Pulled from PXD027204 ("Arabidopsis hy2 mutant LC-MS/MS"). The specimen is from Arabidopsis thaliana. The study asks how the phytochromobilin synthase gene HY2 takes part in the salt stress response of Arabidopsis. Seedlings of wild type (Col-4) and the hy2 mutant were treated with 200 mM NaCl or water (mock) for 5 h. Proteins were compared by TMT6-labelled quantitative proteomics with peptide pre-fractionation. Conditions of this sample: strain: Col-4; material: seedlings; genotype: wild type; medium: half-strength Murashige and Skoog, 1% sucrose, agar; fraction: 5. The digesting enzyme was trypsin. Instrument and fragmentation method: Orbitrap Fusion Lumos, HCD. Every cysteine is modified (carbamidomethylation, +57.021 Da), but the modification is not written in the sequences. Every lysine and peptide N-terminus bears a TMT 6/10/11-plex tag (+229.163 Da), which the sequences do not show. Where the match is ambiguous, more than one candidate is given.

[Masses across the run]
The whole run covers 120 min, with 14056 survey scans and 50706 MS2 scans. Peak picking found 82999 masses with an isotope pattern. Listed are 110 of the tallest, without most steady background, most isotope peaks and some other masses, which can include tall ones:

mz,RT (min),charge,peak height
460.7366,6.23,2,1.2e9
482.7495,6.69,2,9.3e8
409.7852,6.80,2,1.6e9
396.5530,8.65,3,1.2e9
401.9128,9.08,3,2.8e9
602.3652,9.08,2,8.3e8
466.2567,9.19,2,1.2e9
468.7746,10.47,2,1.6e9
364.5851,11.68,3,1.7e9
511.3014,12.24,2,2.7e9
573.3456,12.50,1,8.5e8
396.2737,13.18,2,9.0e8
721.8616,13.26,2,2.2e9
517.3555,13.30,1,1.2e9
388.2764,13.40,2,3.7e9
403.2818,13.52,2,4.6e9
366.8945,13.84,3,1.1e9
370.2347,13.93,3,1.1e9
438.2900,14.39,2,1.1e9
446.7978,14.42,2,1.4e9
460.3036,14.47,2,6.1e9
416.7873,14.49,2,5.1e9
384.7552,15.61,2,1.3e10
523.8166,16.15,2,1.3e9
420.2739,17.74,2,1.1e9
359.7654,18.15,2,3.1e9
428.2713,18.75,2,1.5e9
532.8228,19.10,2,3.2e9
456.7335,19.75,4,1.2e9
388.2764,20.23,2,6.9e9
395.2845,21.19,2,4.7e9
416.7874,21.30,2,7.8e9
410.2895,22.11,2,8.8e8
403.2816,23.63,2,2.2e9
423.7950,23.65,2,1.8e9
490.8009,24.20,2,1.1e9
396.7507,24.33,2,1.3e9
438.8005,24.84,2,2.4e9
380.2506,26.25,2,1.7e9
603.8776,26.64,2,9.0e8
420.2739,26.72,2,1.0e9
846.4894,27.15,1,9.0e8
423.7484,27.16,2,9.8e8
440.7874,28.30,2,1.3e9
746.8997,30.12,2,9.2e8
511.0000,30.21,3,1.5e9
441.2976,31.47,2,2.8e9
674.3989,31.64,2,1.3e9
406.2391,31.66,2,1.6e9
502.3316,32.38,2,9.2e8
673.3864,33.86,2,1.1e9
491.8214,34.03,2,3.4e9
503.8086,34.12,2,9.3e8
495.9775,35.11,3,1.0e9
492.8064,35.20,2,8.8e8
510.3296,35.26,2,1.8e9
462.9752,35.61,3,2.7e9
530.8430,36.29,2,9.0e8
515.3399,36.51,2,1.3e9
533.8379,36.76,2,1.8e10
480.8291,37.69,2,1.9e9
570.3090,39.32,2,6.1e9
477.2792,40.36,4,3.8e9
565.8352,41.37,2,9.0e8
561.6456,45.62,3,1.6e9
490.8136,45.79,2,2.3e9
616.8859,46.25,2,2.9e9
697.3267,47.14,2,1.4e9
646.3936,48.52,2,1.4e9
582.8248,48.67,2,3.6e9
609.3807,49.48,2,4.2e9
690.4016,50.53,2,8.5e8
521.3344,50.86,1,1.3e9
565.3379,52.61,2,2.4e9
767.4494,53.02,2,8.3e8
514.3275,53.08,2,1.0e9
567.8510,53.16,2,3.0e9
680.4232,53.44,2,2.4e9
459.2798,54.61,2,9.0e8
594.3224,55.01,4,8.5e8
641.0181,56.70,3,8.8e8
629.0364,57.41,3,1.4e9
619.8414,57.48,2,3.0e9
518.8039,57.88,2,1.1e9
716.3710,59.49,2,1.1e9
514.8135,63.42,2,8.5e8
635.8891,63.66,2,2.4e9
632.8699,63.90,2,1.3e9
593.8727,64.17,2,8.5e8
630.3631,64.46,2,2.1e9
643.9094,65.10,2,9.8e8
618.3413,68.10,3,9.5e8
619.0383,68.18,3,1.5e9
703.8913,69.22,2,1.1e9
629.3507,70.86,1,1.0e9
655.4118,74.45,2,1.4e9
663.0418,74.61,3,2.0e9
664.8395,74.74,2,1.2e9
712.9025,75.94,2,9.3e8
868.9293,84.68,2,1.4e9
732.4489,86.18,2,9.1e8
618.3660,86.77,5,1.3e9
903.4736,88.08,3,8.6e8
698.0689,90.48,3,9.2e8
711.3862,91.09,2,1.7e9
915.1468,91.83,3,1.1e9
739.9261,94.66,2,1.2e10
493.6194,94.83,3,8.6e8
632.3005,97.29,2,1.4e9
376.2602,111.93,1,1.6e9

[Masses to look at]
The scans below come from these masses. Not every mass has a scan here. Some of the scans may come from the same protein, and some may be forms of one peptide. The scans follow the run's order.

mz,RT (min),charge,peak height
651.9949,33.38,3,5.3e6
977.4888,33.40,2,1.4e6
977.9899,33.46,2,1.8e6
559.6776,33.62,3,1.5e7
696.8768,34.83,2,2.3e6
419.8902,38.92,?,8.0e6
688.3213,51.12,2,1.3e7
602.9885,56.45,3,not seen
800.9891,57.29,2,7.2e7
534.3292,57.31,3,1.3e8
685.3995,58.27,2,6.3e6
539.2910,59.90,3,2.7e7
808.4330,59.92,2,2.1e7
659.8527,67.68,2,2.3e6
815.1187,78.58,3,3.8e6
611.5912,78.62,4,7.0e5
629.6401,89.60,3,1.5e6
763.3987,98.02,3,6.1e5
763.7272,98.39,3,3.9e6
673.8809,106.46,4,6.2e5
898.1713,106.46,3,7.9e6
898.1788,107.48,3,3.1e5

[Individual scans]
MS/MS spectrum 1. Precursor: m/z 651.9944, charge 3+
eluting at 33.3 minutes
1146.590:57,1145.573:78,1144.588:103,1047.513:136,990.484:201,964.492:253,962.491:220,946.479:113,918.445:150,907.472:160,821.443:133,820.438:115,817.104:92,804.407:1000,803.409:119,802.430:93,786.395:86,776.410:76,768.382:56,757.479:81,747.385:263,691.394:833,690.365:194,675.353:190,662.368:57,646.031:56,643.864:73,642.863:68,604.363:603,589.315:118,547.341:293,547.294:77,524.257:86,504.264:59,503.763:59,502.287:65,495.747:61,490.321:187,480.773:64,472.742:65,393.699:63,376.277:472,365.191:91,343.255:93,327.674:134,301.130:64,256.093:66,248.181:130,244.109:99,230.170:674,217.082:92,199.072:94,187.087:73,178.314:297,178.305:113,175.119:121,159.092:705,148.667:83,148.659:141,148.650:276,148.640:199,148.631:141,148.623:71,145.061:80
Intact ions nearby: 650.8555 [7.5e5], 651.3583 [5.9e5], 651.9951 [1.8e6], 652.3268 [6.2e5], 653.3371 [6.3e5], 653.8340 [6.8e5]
Annotated peaks:
804.407 b8
691.394 y5
159.092 imm W
230.170 intact tag
604.363 y4
376.277 y1
547.341 y3
747.385 b7
964.492 y8
962.491 a9
990.484 b9
690.365 b6
490.321 y2
907.472 y7
1047.513 b10
803.409 y6-17
589.315 b5
820.438 y6
946.479 y8-18
244.109 GW internal
199.072 SE-18 internal
802.430 y6-18
217.082 SE internal
786.395 b8-18
145.061 GS internal
776.410 a8
502.287 b4
301.130 GGW internal
662.368 a6
Assignment: TGGGSTGGWGSESGGNK (confidence 99%)
Protein: Transcription elongation factor SPT6 homolog (SPT6, A8MS85)

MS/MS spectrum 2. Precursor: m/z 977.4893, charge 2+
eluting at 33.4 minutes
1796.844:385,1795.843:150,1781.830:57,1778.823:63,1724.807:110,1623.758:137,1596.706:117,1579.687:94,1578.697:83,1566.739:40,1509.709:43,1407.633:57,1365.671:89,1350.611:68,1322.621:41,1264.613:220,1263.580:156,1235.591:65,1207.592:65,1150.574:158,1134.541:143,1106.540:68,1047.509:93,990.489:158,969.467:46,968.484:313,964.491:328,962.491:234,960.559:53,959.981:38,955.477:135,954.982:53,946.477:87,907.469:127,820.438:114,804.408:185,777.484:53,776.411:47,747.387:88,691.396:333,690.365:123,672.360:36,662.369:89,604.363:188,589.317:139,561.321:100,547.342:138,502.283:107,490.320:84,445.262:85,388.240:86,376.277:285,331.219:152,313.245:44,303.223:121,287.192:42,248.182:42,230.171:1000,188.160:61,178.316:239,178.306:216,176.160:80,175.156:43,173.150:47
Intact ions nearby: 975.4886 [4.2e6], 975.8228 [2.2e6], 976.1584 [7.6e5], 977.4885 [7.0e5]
Same neutral mass as scan 1, in a different charge state and at about the same time. Shared peaks include scan 1's y1, y2, y3, y4, y5, y6, y7 and y8.
Annotated peaks:
230.171 intact tag
691.396 y5
964.491 y8
968.484 parent-18^2+
376.277 y1
962.491 a9
1264.613 y11
604.363 y4
804.408 b8
1150.574 y9
990.489 b9
1263.580 b12
331.219 b1
1134.541 b11
589.317 b5
547.342 y3
1623.758 y16
907.469 y7
690.365 b6
303.223 a1
820.438 y6
502.283 b4
561.321 a5
1579.687 b16 isotope
1047.509 b10
1365.671 y12
662.369 a6
747.387 b7
946.477 y8-18
388.240 b2
445.262 b3
490.320 y2
1578.697 b16
1350.611 b13
1106.540 a11
1207.592 y10
1235.591 a12
1407.633 b14
776.411 a8
1509.709 y14
1322.621 a13
1566.739 y15
672.360 b6-18
Assignment: TGGGSTGGWGSESGGNK (confidence 99%)
Protein: Transcription elongation factor SPT6 homolog (SPT6, A8MS85)

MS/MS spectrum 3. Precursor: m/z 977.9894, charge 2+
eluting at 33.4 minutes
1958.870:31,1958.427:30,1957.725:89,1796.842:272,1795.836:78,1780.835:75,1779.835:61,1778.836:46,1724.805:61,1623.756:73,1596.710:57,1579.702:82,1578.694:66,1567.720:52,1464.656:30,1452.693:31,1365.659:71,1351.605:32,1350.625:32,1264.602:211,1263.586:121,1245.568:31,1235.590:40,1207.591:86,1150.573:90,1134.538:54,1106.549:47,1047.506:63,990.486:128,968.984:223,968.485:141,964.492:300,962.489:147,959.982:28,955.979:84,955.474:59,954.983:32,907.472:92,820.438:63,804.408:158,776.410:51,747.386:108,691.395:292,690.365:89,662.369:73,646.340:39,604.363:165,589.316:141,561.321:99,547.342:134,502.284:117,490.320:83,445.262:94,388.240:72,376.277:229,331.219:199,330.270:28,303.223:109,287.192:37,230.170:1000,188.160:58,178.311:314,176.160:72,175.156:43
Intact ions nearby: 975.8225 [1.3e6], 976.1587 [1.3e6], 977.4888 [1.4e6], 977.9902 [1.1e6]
Annotated peaks:
230.170 intact tag
964.492 y8
691.395 y5
376.277 y1
968.984 parent-17^2+
331.219 b1
604.363 y4
804.408 b8
962.489 a9
589.316 b5
968.485 parent-18^2+
547.342 y3
990.486 b9
1263.586 b12
502.284 b4
303.223 a1
747.386 b7
561.321 a5
445.262 b3
907.472 y7
1150.573 y9
690.365 b6
1207.591 y10
490.320 y2
1579.702 b16 isotope
662.369 a6
1623.756 y16
388.240 b2
1365.659 y12
1578.694 b16
1047.506 b10
820.438 y6
1134.538 b11
776.410 a8
1106.549 a11
1235.590 a12
1350.625 b13
1452.693 y13
1245.568 b12-18
1464.656 b15
Assignment: TGGGSTGGWGSESGGNK picked at isotope +1 (confidence 99%)
Protein: Transcription elongation factor SPT6 homolog (SPT6, A8MS85)

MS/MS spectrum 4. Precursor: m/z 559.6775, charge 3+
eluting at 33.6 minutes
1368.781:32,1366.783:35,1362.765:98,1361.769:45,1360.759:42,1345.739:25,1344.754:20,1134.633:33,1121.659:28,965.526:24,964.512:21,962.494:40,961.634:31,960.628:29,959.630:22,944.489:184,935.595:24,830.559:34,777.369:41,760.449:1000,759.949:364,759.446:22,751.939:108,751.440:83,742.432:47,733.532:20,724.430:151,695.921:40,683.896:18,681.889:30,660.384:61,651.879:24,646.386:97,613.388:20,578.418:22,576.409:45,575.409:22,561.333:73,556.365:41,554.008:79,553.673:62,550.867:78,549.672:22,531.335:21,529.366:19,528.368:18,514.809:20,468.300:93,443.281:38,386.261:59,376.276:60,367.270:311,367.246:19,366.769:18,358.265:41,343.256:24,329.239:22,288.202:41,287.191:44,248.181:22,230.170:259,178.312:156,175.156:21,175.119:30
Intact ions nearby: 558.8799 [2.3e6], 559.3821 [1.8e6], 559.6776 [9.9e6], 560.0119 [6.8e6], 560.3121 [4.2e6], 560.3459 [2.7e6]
Annotated peaks:
367.270 y2^2+
230.170 intact tag
944.489 b8
646.386 y8^2+
468.300 y4^2+
554.008 parent-17^3+
561.333 y6^2+
553.673 parent-18^3+
376.276 y1
386.261 b2
742.432 b6
287.191 b1
358.265 a2
556.365 b4
695.921 y9^2+
443.281 b3
1121.659 y6
935.595 y4
733.532 y2
613.388 b5
528.368 a4
Assignment: GVGIGESDKK (confidence 99%)
Protein: hypothetical protein (AT9943_LOCUS20168, A0A7G2FAL5)

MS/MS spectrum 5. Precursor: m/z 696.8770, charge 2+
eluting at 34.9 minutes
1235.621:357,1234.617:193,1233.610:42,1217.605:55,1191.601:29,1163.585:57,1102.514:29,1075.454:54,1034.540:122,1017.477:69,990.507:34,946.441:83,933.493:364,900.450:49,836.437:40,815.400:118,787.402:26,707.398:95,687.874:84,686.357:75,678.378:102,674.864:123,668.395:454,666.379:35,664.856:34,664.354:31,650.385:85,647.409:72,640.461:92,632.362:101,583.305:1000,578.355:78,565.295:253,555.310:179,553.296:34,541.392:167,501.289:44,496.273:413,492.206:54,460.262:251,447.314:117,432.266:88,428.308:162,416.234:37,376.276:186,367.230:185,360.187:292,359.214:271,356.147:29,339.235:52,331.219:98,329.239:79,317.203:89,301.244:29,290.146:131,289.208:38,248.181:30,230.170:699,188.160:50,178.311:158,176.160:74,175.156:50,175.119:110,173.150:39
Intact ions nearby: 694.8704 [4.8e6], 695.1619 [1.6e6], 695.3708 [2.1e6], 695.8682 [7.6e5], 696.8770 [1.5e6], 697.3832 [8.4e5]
Annotated peaks:
230.170 intact tag
933.493 y6
359.214 b1
460.262 b2
376.276 y1
1034.540 y7
815.400 b5
447.314 y2
331.219 a1
707.398 y4
432.266 a2
687.874 parent-18^2+
946.441 b6
578.355 y3
686.357 b4
1017.477 b7
836.437 y5
356.147 PEE internal
787.402 a5
Assignment: ETPEEMAK (confidence 99%)
Protein: Transcription elongation factor SPT6 homolog (SPT6, A8MS85)

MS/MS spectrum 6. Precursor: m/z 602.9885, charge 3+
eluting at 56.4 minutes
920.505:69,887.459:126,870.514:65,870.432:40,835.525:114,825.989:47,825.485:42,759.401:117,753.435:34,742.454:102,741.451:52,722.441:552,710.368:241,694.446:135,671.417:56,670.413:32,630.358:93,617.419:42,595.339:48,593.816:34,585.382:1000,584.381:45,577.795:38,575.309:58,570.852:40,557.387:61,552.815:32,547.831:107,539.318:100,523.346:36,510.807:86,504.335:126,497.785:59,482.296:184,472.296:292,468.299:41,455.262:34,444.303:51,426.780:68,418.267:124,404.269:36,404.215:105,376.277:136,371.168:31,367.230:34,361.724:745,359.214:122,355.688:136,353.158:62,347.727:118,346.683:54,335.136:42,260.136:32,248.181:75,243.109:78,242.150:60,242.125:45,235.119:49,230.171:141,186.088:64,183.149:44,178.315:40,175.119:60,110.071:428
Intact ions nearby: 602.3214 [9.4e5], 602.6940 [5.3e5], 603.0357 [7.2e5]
Annotated peaks:
110.071 imm H
710.368 b4
230.171 intact tag
355.688 b4^2+
887.459 y8
759.401 y7
404.215 b5^2+
630.358 y6
920.505 b6
175.119 y1
346.683 b4-18^2+
595.339 b3
870.432 y8-17
455.262 y4-17
367.230 b1
Assignment: HIDDPLQESAPSIR (confidence 99%)
Protein: Transcription elongation factor SPT6 homolog (SPT6, A8MS85)

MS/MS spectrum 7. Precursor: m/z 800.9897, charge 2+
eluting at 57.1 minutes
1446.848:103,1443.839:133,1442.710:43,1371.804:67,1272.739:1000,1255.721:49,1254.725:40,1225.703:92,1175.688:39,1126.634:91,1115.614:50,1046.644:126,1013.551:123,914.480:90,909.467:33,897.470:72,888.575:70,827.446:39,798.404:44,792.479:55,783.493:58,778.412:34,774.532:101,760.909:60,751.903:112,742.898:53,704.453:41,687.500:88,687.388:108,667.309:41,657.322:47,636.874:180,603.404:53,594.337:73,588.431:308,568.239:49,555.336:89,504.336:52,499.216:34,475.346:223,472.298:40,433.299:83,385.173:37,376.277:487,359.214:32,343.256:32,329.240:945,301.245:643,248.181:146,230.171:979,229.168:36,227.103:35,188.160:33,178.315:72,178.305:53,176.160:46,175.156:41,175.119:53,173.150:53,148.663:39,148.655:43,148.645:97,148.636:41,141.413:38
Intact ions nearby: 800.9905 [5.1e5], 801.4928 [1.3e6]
Annotated peaks:
1272.739 y10
230.171 intact tag
329.240 b1
301.245 a1
376.277 y1
588.431 y3
475.346 y2
636.874 y10^2+
1046.644 y8
1013.551 b8
774.532 y5
1225.703 b10
1126.634 b9
914.480 b7
555.336 b3
687.500 y4
888.575 y6
792.479 parent-17^2+
1255.721 y10-17
1254.725 y10-18
827.446 b6
1175.688 y9
385.173 PEGT internal
227.103 PE internal
499.216 PEGTN internal
Assignment: VPEGTNSVLVK (confidence 99%)
Protein: NADPH-dependent oxidoreductase 2-alkenal reductase (AER, Q39172)

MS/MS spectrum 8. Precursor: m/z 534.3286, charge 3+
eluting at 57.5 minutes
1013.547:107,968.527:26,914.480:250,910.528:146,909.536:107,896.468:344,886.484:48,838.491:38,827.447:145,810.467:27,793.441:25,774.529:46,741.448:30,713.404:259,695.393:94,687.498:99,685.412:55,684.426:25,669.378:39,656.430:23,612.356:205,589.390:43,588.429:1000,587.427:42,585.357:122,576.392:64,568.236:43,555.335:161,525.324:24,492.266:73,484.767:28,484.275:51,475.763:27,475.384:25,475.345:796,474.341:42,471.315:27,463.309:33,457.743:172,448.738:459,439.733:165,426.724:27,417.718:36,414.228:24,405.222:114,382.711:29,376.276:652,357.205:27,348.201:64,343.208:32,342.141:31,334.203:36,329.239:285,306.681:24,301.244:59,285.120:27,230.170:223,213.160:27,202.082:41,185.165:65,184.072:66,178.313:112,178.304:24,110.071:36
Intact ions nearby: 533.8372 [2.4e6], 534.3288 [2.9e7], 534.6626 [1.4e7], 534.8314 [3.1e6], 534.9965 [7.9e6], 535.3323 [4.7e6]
Same neutral mass as scan 7, at another charge and at about the same time. Recurring here: scan 7's b6, b7, b8, y1, y2, y3, y4 and y5.
Annotated peaks:
588.429 y3
475.345 y2
376.276 y1
896.468 b7-18
329.239 b1
713.404 b5
914.480 b7
230.170 intact tag
612.356 b4
555.335 b3
827.447 b6
1013.547 b8
687.498 y4
695.393 b5-18
184.072 NS-18 internal
185.165 VL-28 internal
301.244 a1
685.412 a5
886.484 a7
774.529 y5
202.082 NS internal
213.160 VL internal
Assignment: VPEGTNSVLVK (confidence 99%)
Protein: NADPH-dependent oxidoreductase 2-alkenal reductase (AER, Q39172)

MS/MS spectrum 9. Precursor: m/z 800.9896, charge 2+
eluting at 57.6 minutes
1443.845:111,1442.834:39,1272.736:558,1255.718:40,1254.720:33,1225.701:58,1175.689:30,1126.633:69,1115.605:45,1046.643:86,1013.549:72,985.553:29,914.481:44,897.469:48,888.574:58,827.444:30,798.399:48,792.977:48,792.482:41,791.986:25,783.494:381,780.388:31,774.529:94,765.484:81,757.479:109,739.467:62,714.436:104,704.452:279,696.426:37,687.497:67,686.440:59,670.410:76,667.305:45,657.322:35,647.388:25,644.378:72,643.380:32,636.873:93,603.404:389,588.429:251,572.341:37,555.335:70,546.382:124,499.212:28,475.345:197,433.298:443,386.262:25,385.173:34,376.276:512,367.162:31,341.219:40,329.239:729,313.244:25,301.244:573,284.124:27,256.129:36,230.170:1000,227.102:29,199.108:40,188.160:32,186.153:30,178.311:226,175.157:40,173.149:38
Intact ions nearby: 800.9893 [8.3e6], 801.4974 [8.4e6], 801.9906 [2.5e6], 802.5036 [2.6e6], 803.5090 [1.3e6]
The same precursor as scan 7. Shared peaks include that scan's y3, y4, y5, y6, y8, y9, y10 and y10^2+.
Annotated peaks:
230.170 intact tag
329.239 b1
301.244 a1
1272.736 y10
376.276 y1
588.429 y3
475.345 y2
774.529 y5
636.873 y10^2+
1046.643 y8
1013.549 b8
555.335 b3
1126.633 b9
687.497 y4
888.574 y6
1225.701 b10
792.977 parent-17^2+ isotope
914.481 b7
792.482 parent-17^2+
1255.718 y10-17
199.108 PE-28 internal
385.173 PEGT internal
1254.720 y10-18
1175.689 y9
827.444 b6
227.102 PE internal
985.553 a8
284.124 PEG internal
791.986 parent-18^2+
Assignment: VPEGTNSVLVK (confidence 99%)
Protein: NADPH-dependent oxidoreductase 2-alkenal reductase (AER, Q39172)

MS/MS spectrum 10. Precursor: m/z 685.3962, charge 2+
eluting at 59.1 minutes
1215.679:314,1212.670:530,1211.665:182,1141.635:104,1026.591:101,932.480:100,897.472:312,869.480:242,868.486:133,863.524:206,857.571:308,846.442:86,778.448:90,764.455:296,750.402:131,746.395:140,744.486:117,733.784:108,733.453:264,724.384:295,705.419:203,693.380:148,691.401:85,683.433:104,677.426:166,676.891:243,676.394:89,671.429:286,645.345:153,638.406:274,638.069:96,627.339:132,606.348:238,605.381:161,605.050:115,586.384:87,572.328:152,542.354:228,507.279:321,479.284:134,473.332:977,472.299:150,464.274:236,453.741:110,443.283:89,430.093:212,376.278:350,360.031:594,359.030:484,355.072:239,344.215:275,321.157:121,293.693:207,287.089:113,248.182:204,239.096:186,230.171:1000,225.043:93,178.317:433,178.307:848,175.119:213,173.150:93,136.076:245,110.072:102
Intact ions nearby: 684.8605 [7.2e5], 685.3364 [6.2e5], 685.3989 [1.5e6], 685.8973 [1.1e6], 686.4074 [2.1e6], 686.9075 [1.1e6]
Annotated peaks:
230.171 intact tag
473.332 y2
376.278 y1
507.279 b2
897.472 b6
764.455 y5
344.215 b1
136.076 imm Y
676.891 parent-17^2+
869.480 a6
606.348 b3
863.524 y6
677.426 y4
693.380 b4
479.284 a2
750.402 b5
1026.591 y7
676.394 parent-18^2+
Assignment: NYVSGFPK (confidence 99%)
Protein: a variant or close relative of NADPH-dependent oxidoreductase 2-alkenal reductase (AER, Q39172)

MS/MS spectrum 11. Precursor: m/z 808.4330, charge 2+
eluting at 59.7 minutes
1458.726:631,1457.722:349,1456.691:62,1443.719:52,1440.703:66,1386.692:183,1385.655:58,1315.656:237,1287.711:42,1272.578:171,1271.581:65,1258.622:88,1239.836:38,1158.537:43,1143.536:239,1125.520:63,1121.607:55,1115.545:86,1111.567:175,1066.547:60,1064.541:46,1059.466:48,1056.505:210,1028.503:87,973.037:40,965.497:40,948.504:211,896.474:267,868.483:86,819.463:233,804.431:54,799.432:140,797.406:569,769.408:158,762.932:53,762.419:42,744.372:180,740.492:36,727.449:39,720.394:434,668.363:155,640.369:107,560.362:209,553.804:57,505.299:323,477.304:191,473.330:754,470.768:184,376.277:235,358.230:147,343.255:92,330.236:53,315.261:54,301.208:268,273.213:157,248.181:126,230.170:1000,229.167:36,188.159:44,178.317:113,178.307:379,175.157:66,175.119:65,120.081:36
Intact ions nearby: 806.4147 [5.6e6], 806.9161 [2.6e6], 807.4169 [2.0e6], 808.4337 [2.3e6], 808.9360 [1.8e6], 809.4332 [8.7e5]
Annotated peaks:
230.170 intact tag
473.330 y2
797.406 b5
720.394 y4
505.299 b3
301.208 b1
896.474 b6
1143.536 b8
1315.656 y9
376.277 y1
819.463 y5
948.504 y6
1056.505 b7
560.362 y3
477.304 a3
1111.567 y7
769.408 a5
273.213 a1
668.363 b4
358.230 b2
799.432 parent-18^2+
640.369 a4
1028.503 a7
868.483 a6
1115.545 a8
1125.520 b8-18
330.236 a2
120.081 imm F
Assignment: AGFYEVCSPK (confidence 99%)
Protein: NADPH-dependent oxidoreductase 2-alkenal reductase (AER, Q39172) (or a close relative)

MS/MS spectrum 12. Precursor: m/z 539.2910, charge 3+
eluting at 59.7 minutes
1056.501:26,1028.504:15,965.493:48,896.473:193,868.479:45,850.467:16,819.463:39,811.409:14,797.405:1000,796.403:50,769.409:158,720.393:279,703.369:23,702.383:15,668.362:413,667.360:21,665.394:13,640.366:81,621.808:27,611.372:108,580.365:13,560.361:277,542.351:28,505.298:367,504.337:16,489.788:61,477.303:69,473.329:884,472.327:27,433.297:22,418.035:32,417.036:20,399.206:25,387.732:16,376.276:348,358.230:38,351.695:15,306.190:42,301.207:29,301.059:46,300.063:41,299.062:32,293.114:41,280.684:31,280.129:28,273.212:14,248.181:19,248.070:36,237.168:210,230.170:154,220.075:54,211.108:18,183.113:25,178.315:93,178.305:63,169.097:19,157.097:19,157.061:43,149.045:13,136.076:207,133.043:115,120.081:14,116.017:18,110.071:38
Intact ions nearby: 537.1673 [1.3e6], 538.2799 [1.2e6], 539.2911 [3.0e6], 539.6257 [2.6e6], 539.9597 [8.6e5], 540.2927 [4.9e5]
The same neutral mass as scan 11, at another charge and at about the same time. The peaks in common include scan 11's b5, b6, b7, y1, y2, y3, y4 and y5.
Annotated peaks:
797.405 b5
473.329 y2
668.362 b4
505.298 b3
376.276 y1
720.393 y4
560.361 y3
237.168 y2^2+
136.076 imm Y
896.473 b6
769.409 a5
230.170 intact tag
133.043 imm C(cam)
640.366 a4
477.303 a3
220.075 CS-28 internal
868.479 a6
293.114 YE internal
819.463 y5
358.230 b2
248.070 CS internal
280.684 y3^2+
301.207 b1
542.351 y3-18
1056.501 b7
703.369 y4-17
351.695 y4-18^2+
1028.504 a7
702.383 y4-18
273.212 a1
120.081 imm F
Assignment: AGFYEVCSPK (confidence 99%)
Protein: NADPH-dependent oxidoreductase 2-alkenal reductase (AER, Q39172) (or a close relative)

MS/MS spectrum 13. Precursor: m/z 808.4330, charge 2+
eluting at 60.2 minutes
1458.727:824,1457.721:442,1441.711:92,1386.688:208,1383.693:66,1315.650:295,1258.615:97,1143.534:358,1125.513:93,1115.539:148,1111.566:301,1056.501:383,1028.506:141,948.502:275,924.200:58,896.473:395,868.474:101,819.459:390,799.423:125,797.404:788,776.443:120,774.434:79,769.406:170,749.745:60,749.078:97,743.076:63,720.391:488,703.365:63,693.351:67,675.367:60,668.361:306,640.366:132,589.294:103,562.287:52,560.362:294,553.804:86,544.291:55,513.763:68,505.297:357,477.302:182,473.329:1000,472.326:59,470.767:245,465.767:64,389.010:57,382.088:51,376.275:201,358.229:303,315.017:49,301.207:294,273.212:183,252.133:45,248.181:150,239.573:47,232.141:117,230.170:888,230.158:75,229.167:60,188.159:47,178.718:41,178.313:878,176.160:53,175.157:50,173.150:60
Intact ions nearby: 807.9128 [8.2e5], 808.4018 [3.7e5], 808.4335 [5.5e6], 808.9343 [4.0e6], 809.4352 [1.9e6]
Same precursor as scan 11. Shared peaks include that scan's y1, y2, y3, y4, y5, y6, y7 and y9.
Annotated peaks:
473.329 y2
230.170 intact tag
797.404 b5
720.391 y4
896.473 b6
819.459 y5
1056.501 b7
1143.534 b8
505.297 b3
668.361 b4
358.229 b2
1111.566 y7
1315.650 y9
560.362 y3
301.207 b1
948.502 y6
376.275 y1
273.212 a1
477.302 a3
769.406 a5
1115.539 a8
1028.506 a7
640.366 a4
799.423 parent-18^2+
868.474 a6
703.365 y4-17
Assignment: AGFYEVCSPK (confidence 99%)
Protein: NADPH-dependent oxidoreductase 2-alkenal reductase (AER, Q39172) (or a close relative)

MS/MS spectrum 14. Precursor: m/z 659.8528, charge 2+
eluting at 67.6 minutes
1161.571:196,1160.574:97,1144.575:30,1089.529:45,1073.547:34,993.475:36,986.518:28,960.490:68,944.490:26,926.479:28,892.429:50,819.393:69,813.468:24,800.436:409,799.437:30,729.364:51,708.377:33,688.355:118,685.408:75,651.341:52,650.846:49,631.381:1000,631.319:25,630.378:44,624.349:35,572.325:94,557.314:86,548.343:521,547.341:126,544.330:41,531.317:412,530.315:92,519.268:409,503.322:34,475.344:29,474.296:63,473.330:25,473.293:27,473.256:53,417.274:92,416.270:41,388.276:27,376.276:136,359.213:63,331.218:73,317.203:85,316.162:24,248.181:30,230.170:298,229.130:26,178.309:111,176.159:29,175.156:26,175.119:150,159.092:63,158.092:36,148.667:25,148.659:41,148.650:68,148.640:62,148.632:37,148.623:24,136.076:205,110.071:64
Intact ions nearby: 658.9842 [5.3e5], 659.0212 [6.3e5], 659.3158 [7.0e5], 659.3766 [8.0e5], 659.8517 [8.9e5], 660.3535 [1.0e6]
Annotated peaks:
519.268 y4
800.436 b5
230.170 intact tag
175.119 y1
572.325 b3
685.408 b4
331.218 a1
960.490 y8
159.092 imm W
359.213 b1
473.256 b2
651.341 parent-17^2+
729.364 y6-18
650.846 parent-18^2+
544.330 a3
158.092 y1-17
1073.547 b7
1144.575 b8
986.518 b6
229.130 y2-17
316.162 y3-17
Assignment: ENVLDWSAR (confidence 99%)
Protein: Leucine-rich repeat receptor-like protein kinase PEPR1 (PEPR1, Q9SSL9)
Apparently also in the isolation window: TPEMMYTYATSAHSR/3 at m/z 658.98, with b3 557.314, b4 688.355, b5 819.393, y8 892.429, y9 993.475

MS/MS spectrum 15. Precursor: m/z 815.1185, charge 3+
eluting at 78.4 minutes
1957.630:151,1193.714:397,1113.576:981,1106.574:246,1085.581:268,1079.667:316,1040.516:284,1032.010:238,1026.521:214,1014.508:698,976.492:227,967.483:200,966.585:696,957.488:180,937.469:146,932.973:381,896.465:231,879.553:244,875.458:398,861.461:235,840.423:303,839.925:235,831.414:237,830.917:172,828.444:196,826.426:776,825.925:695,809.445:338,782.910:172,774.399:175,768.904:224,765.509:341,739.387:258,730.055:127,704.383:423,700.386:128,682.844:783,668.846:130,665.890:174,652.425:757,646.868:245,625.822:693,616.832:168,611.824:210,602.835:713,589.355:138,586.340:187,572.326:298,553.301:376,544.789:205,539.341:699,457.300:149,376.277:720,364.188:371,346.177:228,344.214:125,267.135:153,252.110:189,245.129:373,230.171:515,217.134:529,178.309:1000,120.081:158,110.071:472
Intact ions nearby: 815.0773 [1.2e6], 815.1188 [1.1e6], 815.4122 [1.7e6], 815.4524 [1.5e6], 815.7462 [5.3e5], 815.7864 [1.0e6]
Annotated peaks:
1113.576 b8
682.844 b10^2+
652.425 y3
376.277 y1
539.341 y2
1014.508 b7
966.585 y6
625.822 b9^2+
230.171 intact tag
110.071 imm H
1193.714 y8
765.509 y4
809.445 parent-17^3+
1079.667 y7
840.423 b13^2+ isotope
1085.581 a8
739.387 b11^2+
879.553 y5
831.414 b13-17^2+
839.925 b13^2+
896.465 b14^2+
828.444 b5
252.110 HN internal
586.340 b3
957.488 b6
665.890 y9^2+
782.910 b12^2+
830.917 b13-18^2+
457.300 b2
700.386 b4
344.214 b1
Assignment: NLENQEGVHNLSNIIYK (confidence 99%)
Protein: NADPH-dependent oxidoreductase 2-alkenal reductase (AER, Q39172) (or a close relative)

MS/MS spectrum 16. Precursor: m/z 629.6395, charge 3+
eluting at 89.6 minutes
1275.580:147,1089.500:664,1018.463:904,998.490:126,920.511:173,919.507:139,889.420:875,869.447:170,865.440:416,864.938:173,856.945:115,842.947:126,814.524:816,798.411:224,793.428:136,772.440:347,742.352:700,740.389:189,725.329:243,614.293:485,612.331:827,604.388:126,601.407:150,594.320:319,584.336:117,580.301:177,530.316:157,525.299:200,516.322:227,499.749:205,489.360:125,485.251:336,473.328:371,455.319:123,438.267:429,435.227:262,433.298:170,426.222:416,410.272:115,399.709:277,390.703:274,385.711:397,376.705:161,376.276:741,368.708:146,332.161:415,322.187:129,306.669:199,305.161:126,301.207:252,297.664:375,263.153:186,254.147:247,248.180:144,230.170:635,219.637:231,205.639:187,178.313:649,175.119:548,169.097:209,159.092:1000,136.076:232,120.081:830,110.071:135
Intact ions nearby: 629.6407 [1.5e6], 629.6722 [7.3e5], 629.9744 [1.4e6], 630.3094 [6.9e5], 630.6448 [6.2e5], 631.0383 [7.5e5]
Annotated peaks:
159.092 imm W
1018.463 y7
889.420 y6
120.081 imm F
612.331 b4
742.352 y5
1089.500 y8
230.170 intact tag
175.119 y1
614.293 y4
438.267 b2
426.222 b6-18^2+
297.664 b4-18^2+
485.251 y3
594.320 b4-18
399.709 b5^2+
390.703 b5-18^2+
435.227 b6^2+
301.207 b1
254.147 b3-18^2+
725.329 y11^2+
136.076 imm Y
219.637 b2^2+
798.411 b5
499.749 b7^2+
525.299 b3
306.669 b4^2+
263.153 b3^2+
869.447 b6
1275.580 y9
110.071 imm H
322.187 y2
305.161 y2-17
998.490 b7
584.336 a4
410.272 a2
Assignment: AHSSWAEFQEYFR (confidence 99%)
Protein: hypothetical protein (AT9943_LOCUS20168, A0A7G2FAL5)

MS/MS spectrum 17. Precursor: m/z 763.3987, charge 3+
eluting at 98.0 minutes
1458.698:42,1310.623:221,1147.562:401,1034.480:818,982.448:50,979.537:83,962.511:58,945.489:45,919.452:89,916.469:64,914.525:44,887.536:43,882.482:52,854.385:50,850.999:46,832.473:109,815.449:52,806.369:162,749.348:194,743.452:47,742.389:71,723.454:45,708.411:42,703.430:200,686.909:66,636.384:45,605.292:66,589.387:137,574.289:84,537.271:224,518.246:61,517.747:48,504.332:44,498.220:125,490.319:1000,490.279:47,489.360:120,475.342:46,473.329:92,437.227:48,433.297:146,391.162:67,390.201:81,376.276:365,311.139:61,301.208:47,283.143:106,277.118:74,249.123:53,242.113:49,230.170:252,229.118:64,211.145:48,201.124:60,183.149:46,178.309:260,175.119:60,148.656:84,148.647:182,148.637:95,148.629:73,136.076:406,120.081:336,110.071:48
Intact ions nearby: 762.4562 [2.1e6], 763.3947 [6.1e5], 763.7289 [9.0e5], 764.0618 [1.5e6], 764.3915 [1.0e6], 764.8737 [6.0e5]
Annotated peaks:
490.319 y3
136.076 imm Y
376.276 y1
120.081 imm F
230.170 intact tag
537.271 b2
703.430 y5
433.297 y2
589.387 y4
832.473 y6
979.537 y7
390.201 b1
391.162 FEN internal
962.511 y7-17
815.449 y6-17
490.279 y7^2+
Assignment: CFPNGIDIYFENVGGK (confidence 99%)
Protein: NADPH-dependent oxidoreductase 2-alkenal reductase (AER, Q39172)

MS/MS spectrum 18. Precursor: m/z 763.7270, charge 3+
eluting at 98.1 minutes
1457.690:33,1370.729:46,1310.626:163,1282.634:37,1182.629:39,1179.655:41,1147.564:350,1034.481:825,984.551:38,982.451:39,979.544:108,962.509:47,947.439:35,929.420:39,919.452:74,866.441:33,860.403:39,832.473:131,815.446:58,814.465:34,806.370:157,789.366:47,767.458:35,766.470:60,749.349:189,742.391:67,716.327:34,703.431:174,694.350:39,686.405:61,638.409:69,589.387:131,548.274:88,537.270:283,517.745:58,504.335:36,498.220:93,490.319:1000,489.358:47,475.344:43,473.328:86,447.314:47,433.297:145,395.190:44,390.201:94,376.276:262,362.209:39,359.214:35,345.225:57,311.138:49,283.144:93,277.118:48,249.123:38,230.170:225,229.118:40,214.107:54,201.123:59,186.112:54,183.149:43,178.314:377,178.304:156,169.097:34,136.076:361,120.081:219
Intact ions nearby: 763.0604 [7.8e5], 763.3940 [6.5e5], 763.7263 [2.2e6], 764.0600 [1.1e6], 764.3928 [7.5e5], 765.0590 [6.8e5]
Relative to scan 17, this peptide measures about 0.98 Da heavier. The peaks in common include that scan's b2, y1, y2, y3, y4, y5, y6 and y7.
Annotated peaks:
490.319 y3
1034.481 b7
136.076 imm Y
1147.564 b8
537.270 b2
376.276 y1
230.170 intact tag
120.081 imm F
749.349 b4
703.431 y5
1310.626 b9
806.370 b5
433.297 y2
589.387 y4
832.473 y6
979.544 y7
390.201 b1
498.220 PN(deam)GID internal
283.144 YF-28 internal
919.452 b6
686.405 y5-17
201.123 ID-28 internal
815.446 y6-17
311.138 YF internal
277.118 FE internal
962.509 y7-17
229.118 ID internal
362.209 a1
249.123 FE-28 internal
1282.634 a9
814.465 y6-18
1457.690 b10
Assignment: CFPN(deam)GIDIYFENVGGK (confidence 98%)
Protein: NADPH-dependent oxidoreductase 2-alkenal reductase (AER, Q39172)

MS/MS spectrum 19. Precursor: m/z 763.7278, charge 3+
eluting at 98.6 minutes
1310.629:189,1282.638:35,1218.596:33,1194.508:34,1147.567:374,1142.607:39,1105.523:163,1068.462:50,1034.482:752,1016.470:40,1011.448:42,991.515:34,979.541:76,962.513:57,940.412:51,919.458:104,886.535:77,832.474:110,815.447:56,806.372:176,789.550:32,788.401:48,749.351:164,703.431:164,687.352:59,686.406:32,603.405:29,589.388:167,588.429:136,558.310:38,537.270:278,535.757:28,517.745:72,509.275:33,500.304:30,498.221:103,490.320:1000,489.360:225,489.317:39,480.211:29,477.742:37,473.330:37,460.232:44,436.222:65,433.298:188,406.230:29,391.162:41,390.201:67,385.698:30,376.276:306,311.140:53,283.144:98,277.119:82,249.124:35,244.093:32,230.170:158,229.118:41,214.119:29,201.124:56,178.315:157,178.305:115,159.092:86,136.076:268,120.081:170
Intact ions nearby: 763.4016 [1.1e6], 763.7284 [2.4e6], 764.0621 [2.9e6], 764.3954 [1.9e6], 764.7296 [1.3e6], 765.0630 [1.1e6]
Same precursor as scan 18. Shared peaks include scan 18's b9, y1, y2, y3, y4, y5, y6 and y7.
Annotated peaks:
490.320 y3
1034.482 b7
1147.567 b8
376.276 y1
537.270 b2
136.076 imm Y
1310.629 b9
433.298 y2
806.372 b5
120.081 imm F
589.388 y4
749.351 b4
703.431 y5
230.170 intact tag
832.474 y6
919.458 b6
498.221 PN(deam)GID internal
283.144 YF-28 internal
277.119 FE internal
979.541 y7
390.201 b1
962.513 y7-17
815.447 y6-17
201.124 ID-28 internal
311.140 YF internal
229.118 ID internal
391.162 FEN internal
1016.470 b7-18
1142.607 y8
1282.638 a9
249.124 FE-28 internal
509.275 a2
244.093 EN internal
686.406 y5-17
214.119 NV internal
Assignment: CFPN(deam)GIDIYFENVGGK (confidence 98%)
Protein: NADPH-dependent oxidoreductase 2-alkenal reductase (AER, Q39172)

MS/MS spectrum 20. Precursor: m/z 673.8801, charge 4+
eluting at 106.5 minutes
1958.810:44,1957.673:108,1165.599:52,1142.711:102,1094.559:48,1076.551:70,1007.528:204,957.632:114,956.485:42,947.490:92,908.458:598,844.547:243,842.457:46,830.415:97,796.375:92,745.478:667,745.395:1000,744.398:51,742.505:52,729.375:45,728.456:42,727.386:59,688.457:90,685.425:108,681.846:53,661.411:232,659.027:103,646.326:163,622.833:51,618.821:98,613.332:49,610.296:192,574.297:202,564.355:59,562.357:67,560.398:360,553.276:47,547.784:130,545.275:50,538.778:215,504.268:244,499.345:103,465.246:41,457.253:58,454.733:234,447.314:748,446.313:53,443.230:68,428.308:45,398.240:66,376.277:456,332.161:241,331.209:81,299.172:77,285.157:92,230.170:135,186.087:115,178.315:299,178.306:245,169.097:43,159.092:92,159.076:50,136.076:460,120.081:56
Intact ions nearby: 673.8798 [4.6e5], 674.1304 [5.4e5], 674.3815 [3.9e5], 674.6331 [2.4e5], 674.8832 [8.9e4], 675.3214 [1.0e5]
Annotated peaks:
745.395 b5
447.314 y2
745.478 y5
908.458 b6
136.076 imm Y
376.277 y1
560.398 y3
844.547 y6
1007.528 b7
646.326 b4
230.170 intact tag
186.087 GQ internal
957.632 y7
685.425 y12^2+
1142.711 y9
285.157 VGQ internal
688.457 y4
299.172 GQL internal
1076.551 b8-18
398.240 VGQL internal
727.386 b5-18
1165.599 b9
545.275 b3
159.076 SA internal
1094.559 b8
728.456 y5-17
Assignment: EGETVYVSAASGAVGQLVGQLAK (confidence 99%)
Protein: NADPH-dependent oxidoreductase 2-alkenal reductase (AER, Q39172)

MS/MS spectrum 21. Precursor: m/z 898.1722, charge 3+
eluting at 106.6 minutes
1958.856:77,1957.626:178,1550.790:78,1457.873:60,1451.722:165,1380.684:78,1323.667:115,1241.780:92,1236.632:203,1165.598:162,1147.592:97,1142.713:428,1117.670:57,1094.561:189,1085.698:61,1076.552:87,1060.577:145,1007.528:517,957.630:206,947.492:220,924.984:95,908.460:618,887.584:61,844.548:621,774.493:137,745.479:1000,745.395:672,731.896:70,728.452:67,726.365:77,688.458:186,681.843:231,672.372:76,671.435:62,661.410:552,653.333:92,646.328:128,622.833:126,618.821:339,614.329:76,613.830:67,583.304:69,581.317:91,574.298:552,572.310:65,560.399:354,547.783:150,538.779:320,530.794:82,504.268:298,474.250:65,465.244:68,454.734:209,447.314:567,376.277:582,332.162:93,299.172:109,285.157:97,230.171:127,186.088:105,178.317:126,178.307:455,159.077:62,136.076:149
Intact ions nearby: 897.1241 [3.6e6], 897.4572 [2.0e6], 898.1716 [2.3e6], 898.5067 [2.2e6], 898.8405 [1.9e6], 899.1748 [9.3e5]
Same neutral mass as scan 20, at another charge and at about the same time. Shared peaks include scan 20's y1, y2, y3, y4, y5, y6, y7 and y9.
Annotated peaks:
745.479 y5
745.395 b5
844.548 y6
908.460 b6
376.277 y1
447.314 y2
1007.528 b7
1142.713 y9
560.399 y3
957.630 y7
1236.632 b10
1094.561 b8
688.458 y4
1451.722 b13
1165.598 b9
136.076 imm Y
646.328 b4
230.171 intact tag
1323.667 b11
299.172 GQL internal
186.088 GQ internal
285.157 VGQ internal
1147.592 b9-18
1241.780 y10
1076.552 b8-18
1380.684 b12
1550.790 b14
728.452 y5-17
671.435 y4-17
159.077 SA internal
1085.698 y8
Assignment: EGETVYVSAASGAVGQLVGQLAK (confidence 98%)
Protein: NADPH-dependent oxidoreductase 2-alkenal reductase (AER, Q39172)
Apparently also in the isolation window: IDTDSSVLTTVTLTEILPSTK/3 at m/z 898.18, with y4 661.410, y5 774.493, y6 887.584, b7 947.492, b8 1060.577, y8 1117.670

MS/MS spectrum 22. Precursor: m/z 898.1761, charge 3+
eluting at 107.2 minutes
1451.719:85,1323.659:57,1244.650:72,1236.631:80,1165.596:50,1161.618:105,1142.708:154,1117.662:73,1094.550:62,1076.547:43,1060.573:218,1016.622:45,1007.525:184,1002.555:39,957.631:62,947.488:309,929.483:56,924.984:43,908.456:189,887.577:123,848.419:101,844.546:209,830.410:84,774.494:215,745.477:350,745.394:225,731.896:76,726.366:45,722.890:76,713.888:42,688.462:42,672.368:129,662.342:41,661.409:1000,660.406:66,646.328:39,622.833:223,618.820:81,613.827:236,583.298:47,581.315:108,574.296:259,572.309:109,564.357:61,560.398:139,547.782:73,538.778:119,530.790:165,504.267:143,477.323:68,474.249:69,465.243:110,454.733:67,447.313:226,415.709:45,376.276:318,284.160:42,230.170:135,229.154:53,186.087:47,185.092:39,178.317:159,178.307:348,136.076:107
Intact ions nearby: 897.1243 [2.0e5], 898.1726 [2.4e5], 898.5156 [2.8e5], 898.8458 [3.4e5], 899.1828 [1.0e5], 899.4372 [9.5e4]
Same precursor as scan 21. Shared peaks include that scan's y1, y2, y3, y4, y5, y6, y7 and y9.
Annotated peaks:
745.477 y5
376.276 y1
447.313 y2
745.394 b5
844.546 y6
908.456 b6
1007.525 b7
1142.708 y9
560.398 y3
230.170 intact tag
136.076 imm Y
1451.719 b13
1236.631 b10
957.631 y7
1094.550 b8
1323.659 b11
1165.596 b9
1076.547 b8-18
688.462 y4
646.328 b4
Assignment: EGETVYVSAASGAVGQLVGQLAK (confidence 90%)
Protein: NADPH-dependent oxidoreductase 2-alkenal reductase (AER, Q39172)
Apparently also in the isolation window: IDTDSSVLTTVTLTEILPSTK/3 at m/z 898.18, with y2 477.323, y3 564.357, y4 661.409, y5 774.494, b6 848.419, y6 887.577, b7 947.488, y7 1016.622, b8 1060.573, y8 1117.662, b9 1161.618

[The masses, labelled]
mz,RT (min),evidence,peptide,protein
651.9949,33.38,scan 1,TGGGSTGGWGSESGGNK,SPT6
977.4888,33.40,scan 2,TGGGSTGGWGSESGGNK,SPT6
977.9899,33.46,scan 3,TGGGSTGGWGSESGGNK picked at isotope +1,SPT6
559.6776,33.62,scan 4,GVGIGESDKK,hypothetical protein (A0A7G2FAL5)
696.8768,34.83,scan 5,ETPEEMAK,SPT6
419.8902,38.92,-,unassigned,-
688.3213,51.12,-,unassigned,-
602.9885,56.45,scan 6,HIDDPLQESAPSIR,SPT6
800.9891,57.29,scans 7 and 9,VPEGTNSVLVK,AER
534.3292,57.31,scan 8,VPEGTNSVLVK,AER
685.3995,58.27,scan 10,NYVSGFPK,a variant or close relative of AER
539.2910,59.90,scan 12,AGFYEVCSPK,AER (or a close relative)
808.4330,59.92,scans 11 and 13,AGFYEVCSPK,AER (or a close relative)
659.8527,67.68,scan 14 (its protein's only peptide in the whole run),ENVLDWSAR,PEPR1 (rests on one peptide)
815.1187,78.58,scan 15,NLENQEGVHNLSNIIYK,AER (or a close relative)
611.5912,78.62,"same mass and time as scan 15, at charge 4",NLENQEGVHNLSNIIYK,AER (or a close relative)
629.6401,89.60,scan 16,AHSSWAEFQEYFR,hypothetical protein (A0A7G2FAL5)
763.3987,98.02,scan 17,CFPNGIDIYFENVGGK,AER
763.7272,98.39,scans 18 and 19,CFPN(deam)GIDIYFENVGGK,AER
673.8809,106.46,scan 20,EGETVYVSAASGAVGQLVGQLAK,AER
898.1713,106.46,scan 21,EGETVYVSAASGAVGQLVGQLAK,AER
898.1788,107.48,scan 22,EGETVYVSAASGAVGQLVGQLAK,AER

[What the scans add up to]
- Scans 1, 2, 3, 5 and 6: 3 peptides of Transcription elongation factor SPT6 homolog (SPT6, A8MS85). These scans cover residues 513-520, 1409-1422 and 1540-1556 of its 1647 residues.
- Scans 4 and 16: 2 peptides of hypothetical protein (AT9943_LOCUS20168, A0A7G2FAL5). These scans cover residues 53-62 and 139-151 of its 374 residues.
- Scans 7, 8, 9, 10, 11, 12, 13, 15, 17, 18, 19, 20, 21 and 22: 6 peptides of NADPH-dependent oxidoreductase 2-alkenal reductase (AER, Q39172) or of its close relatives.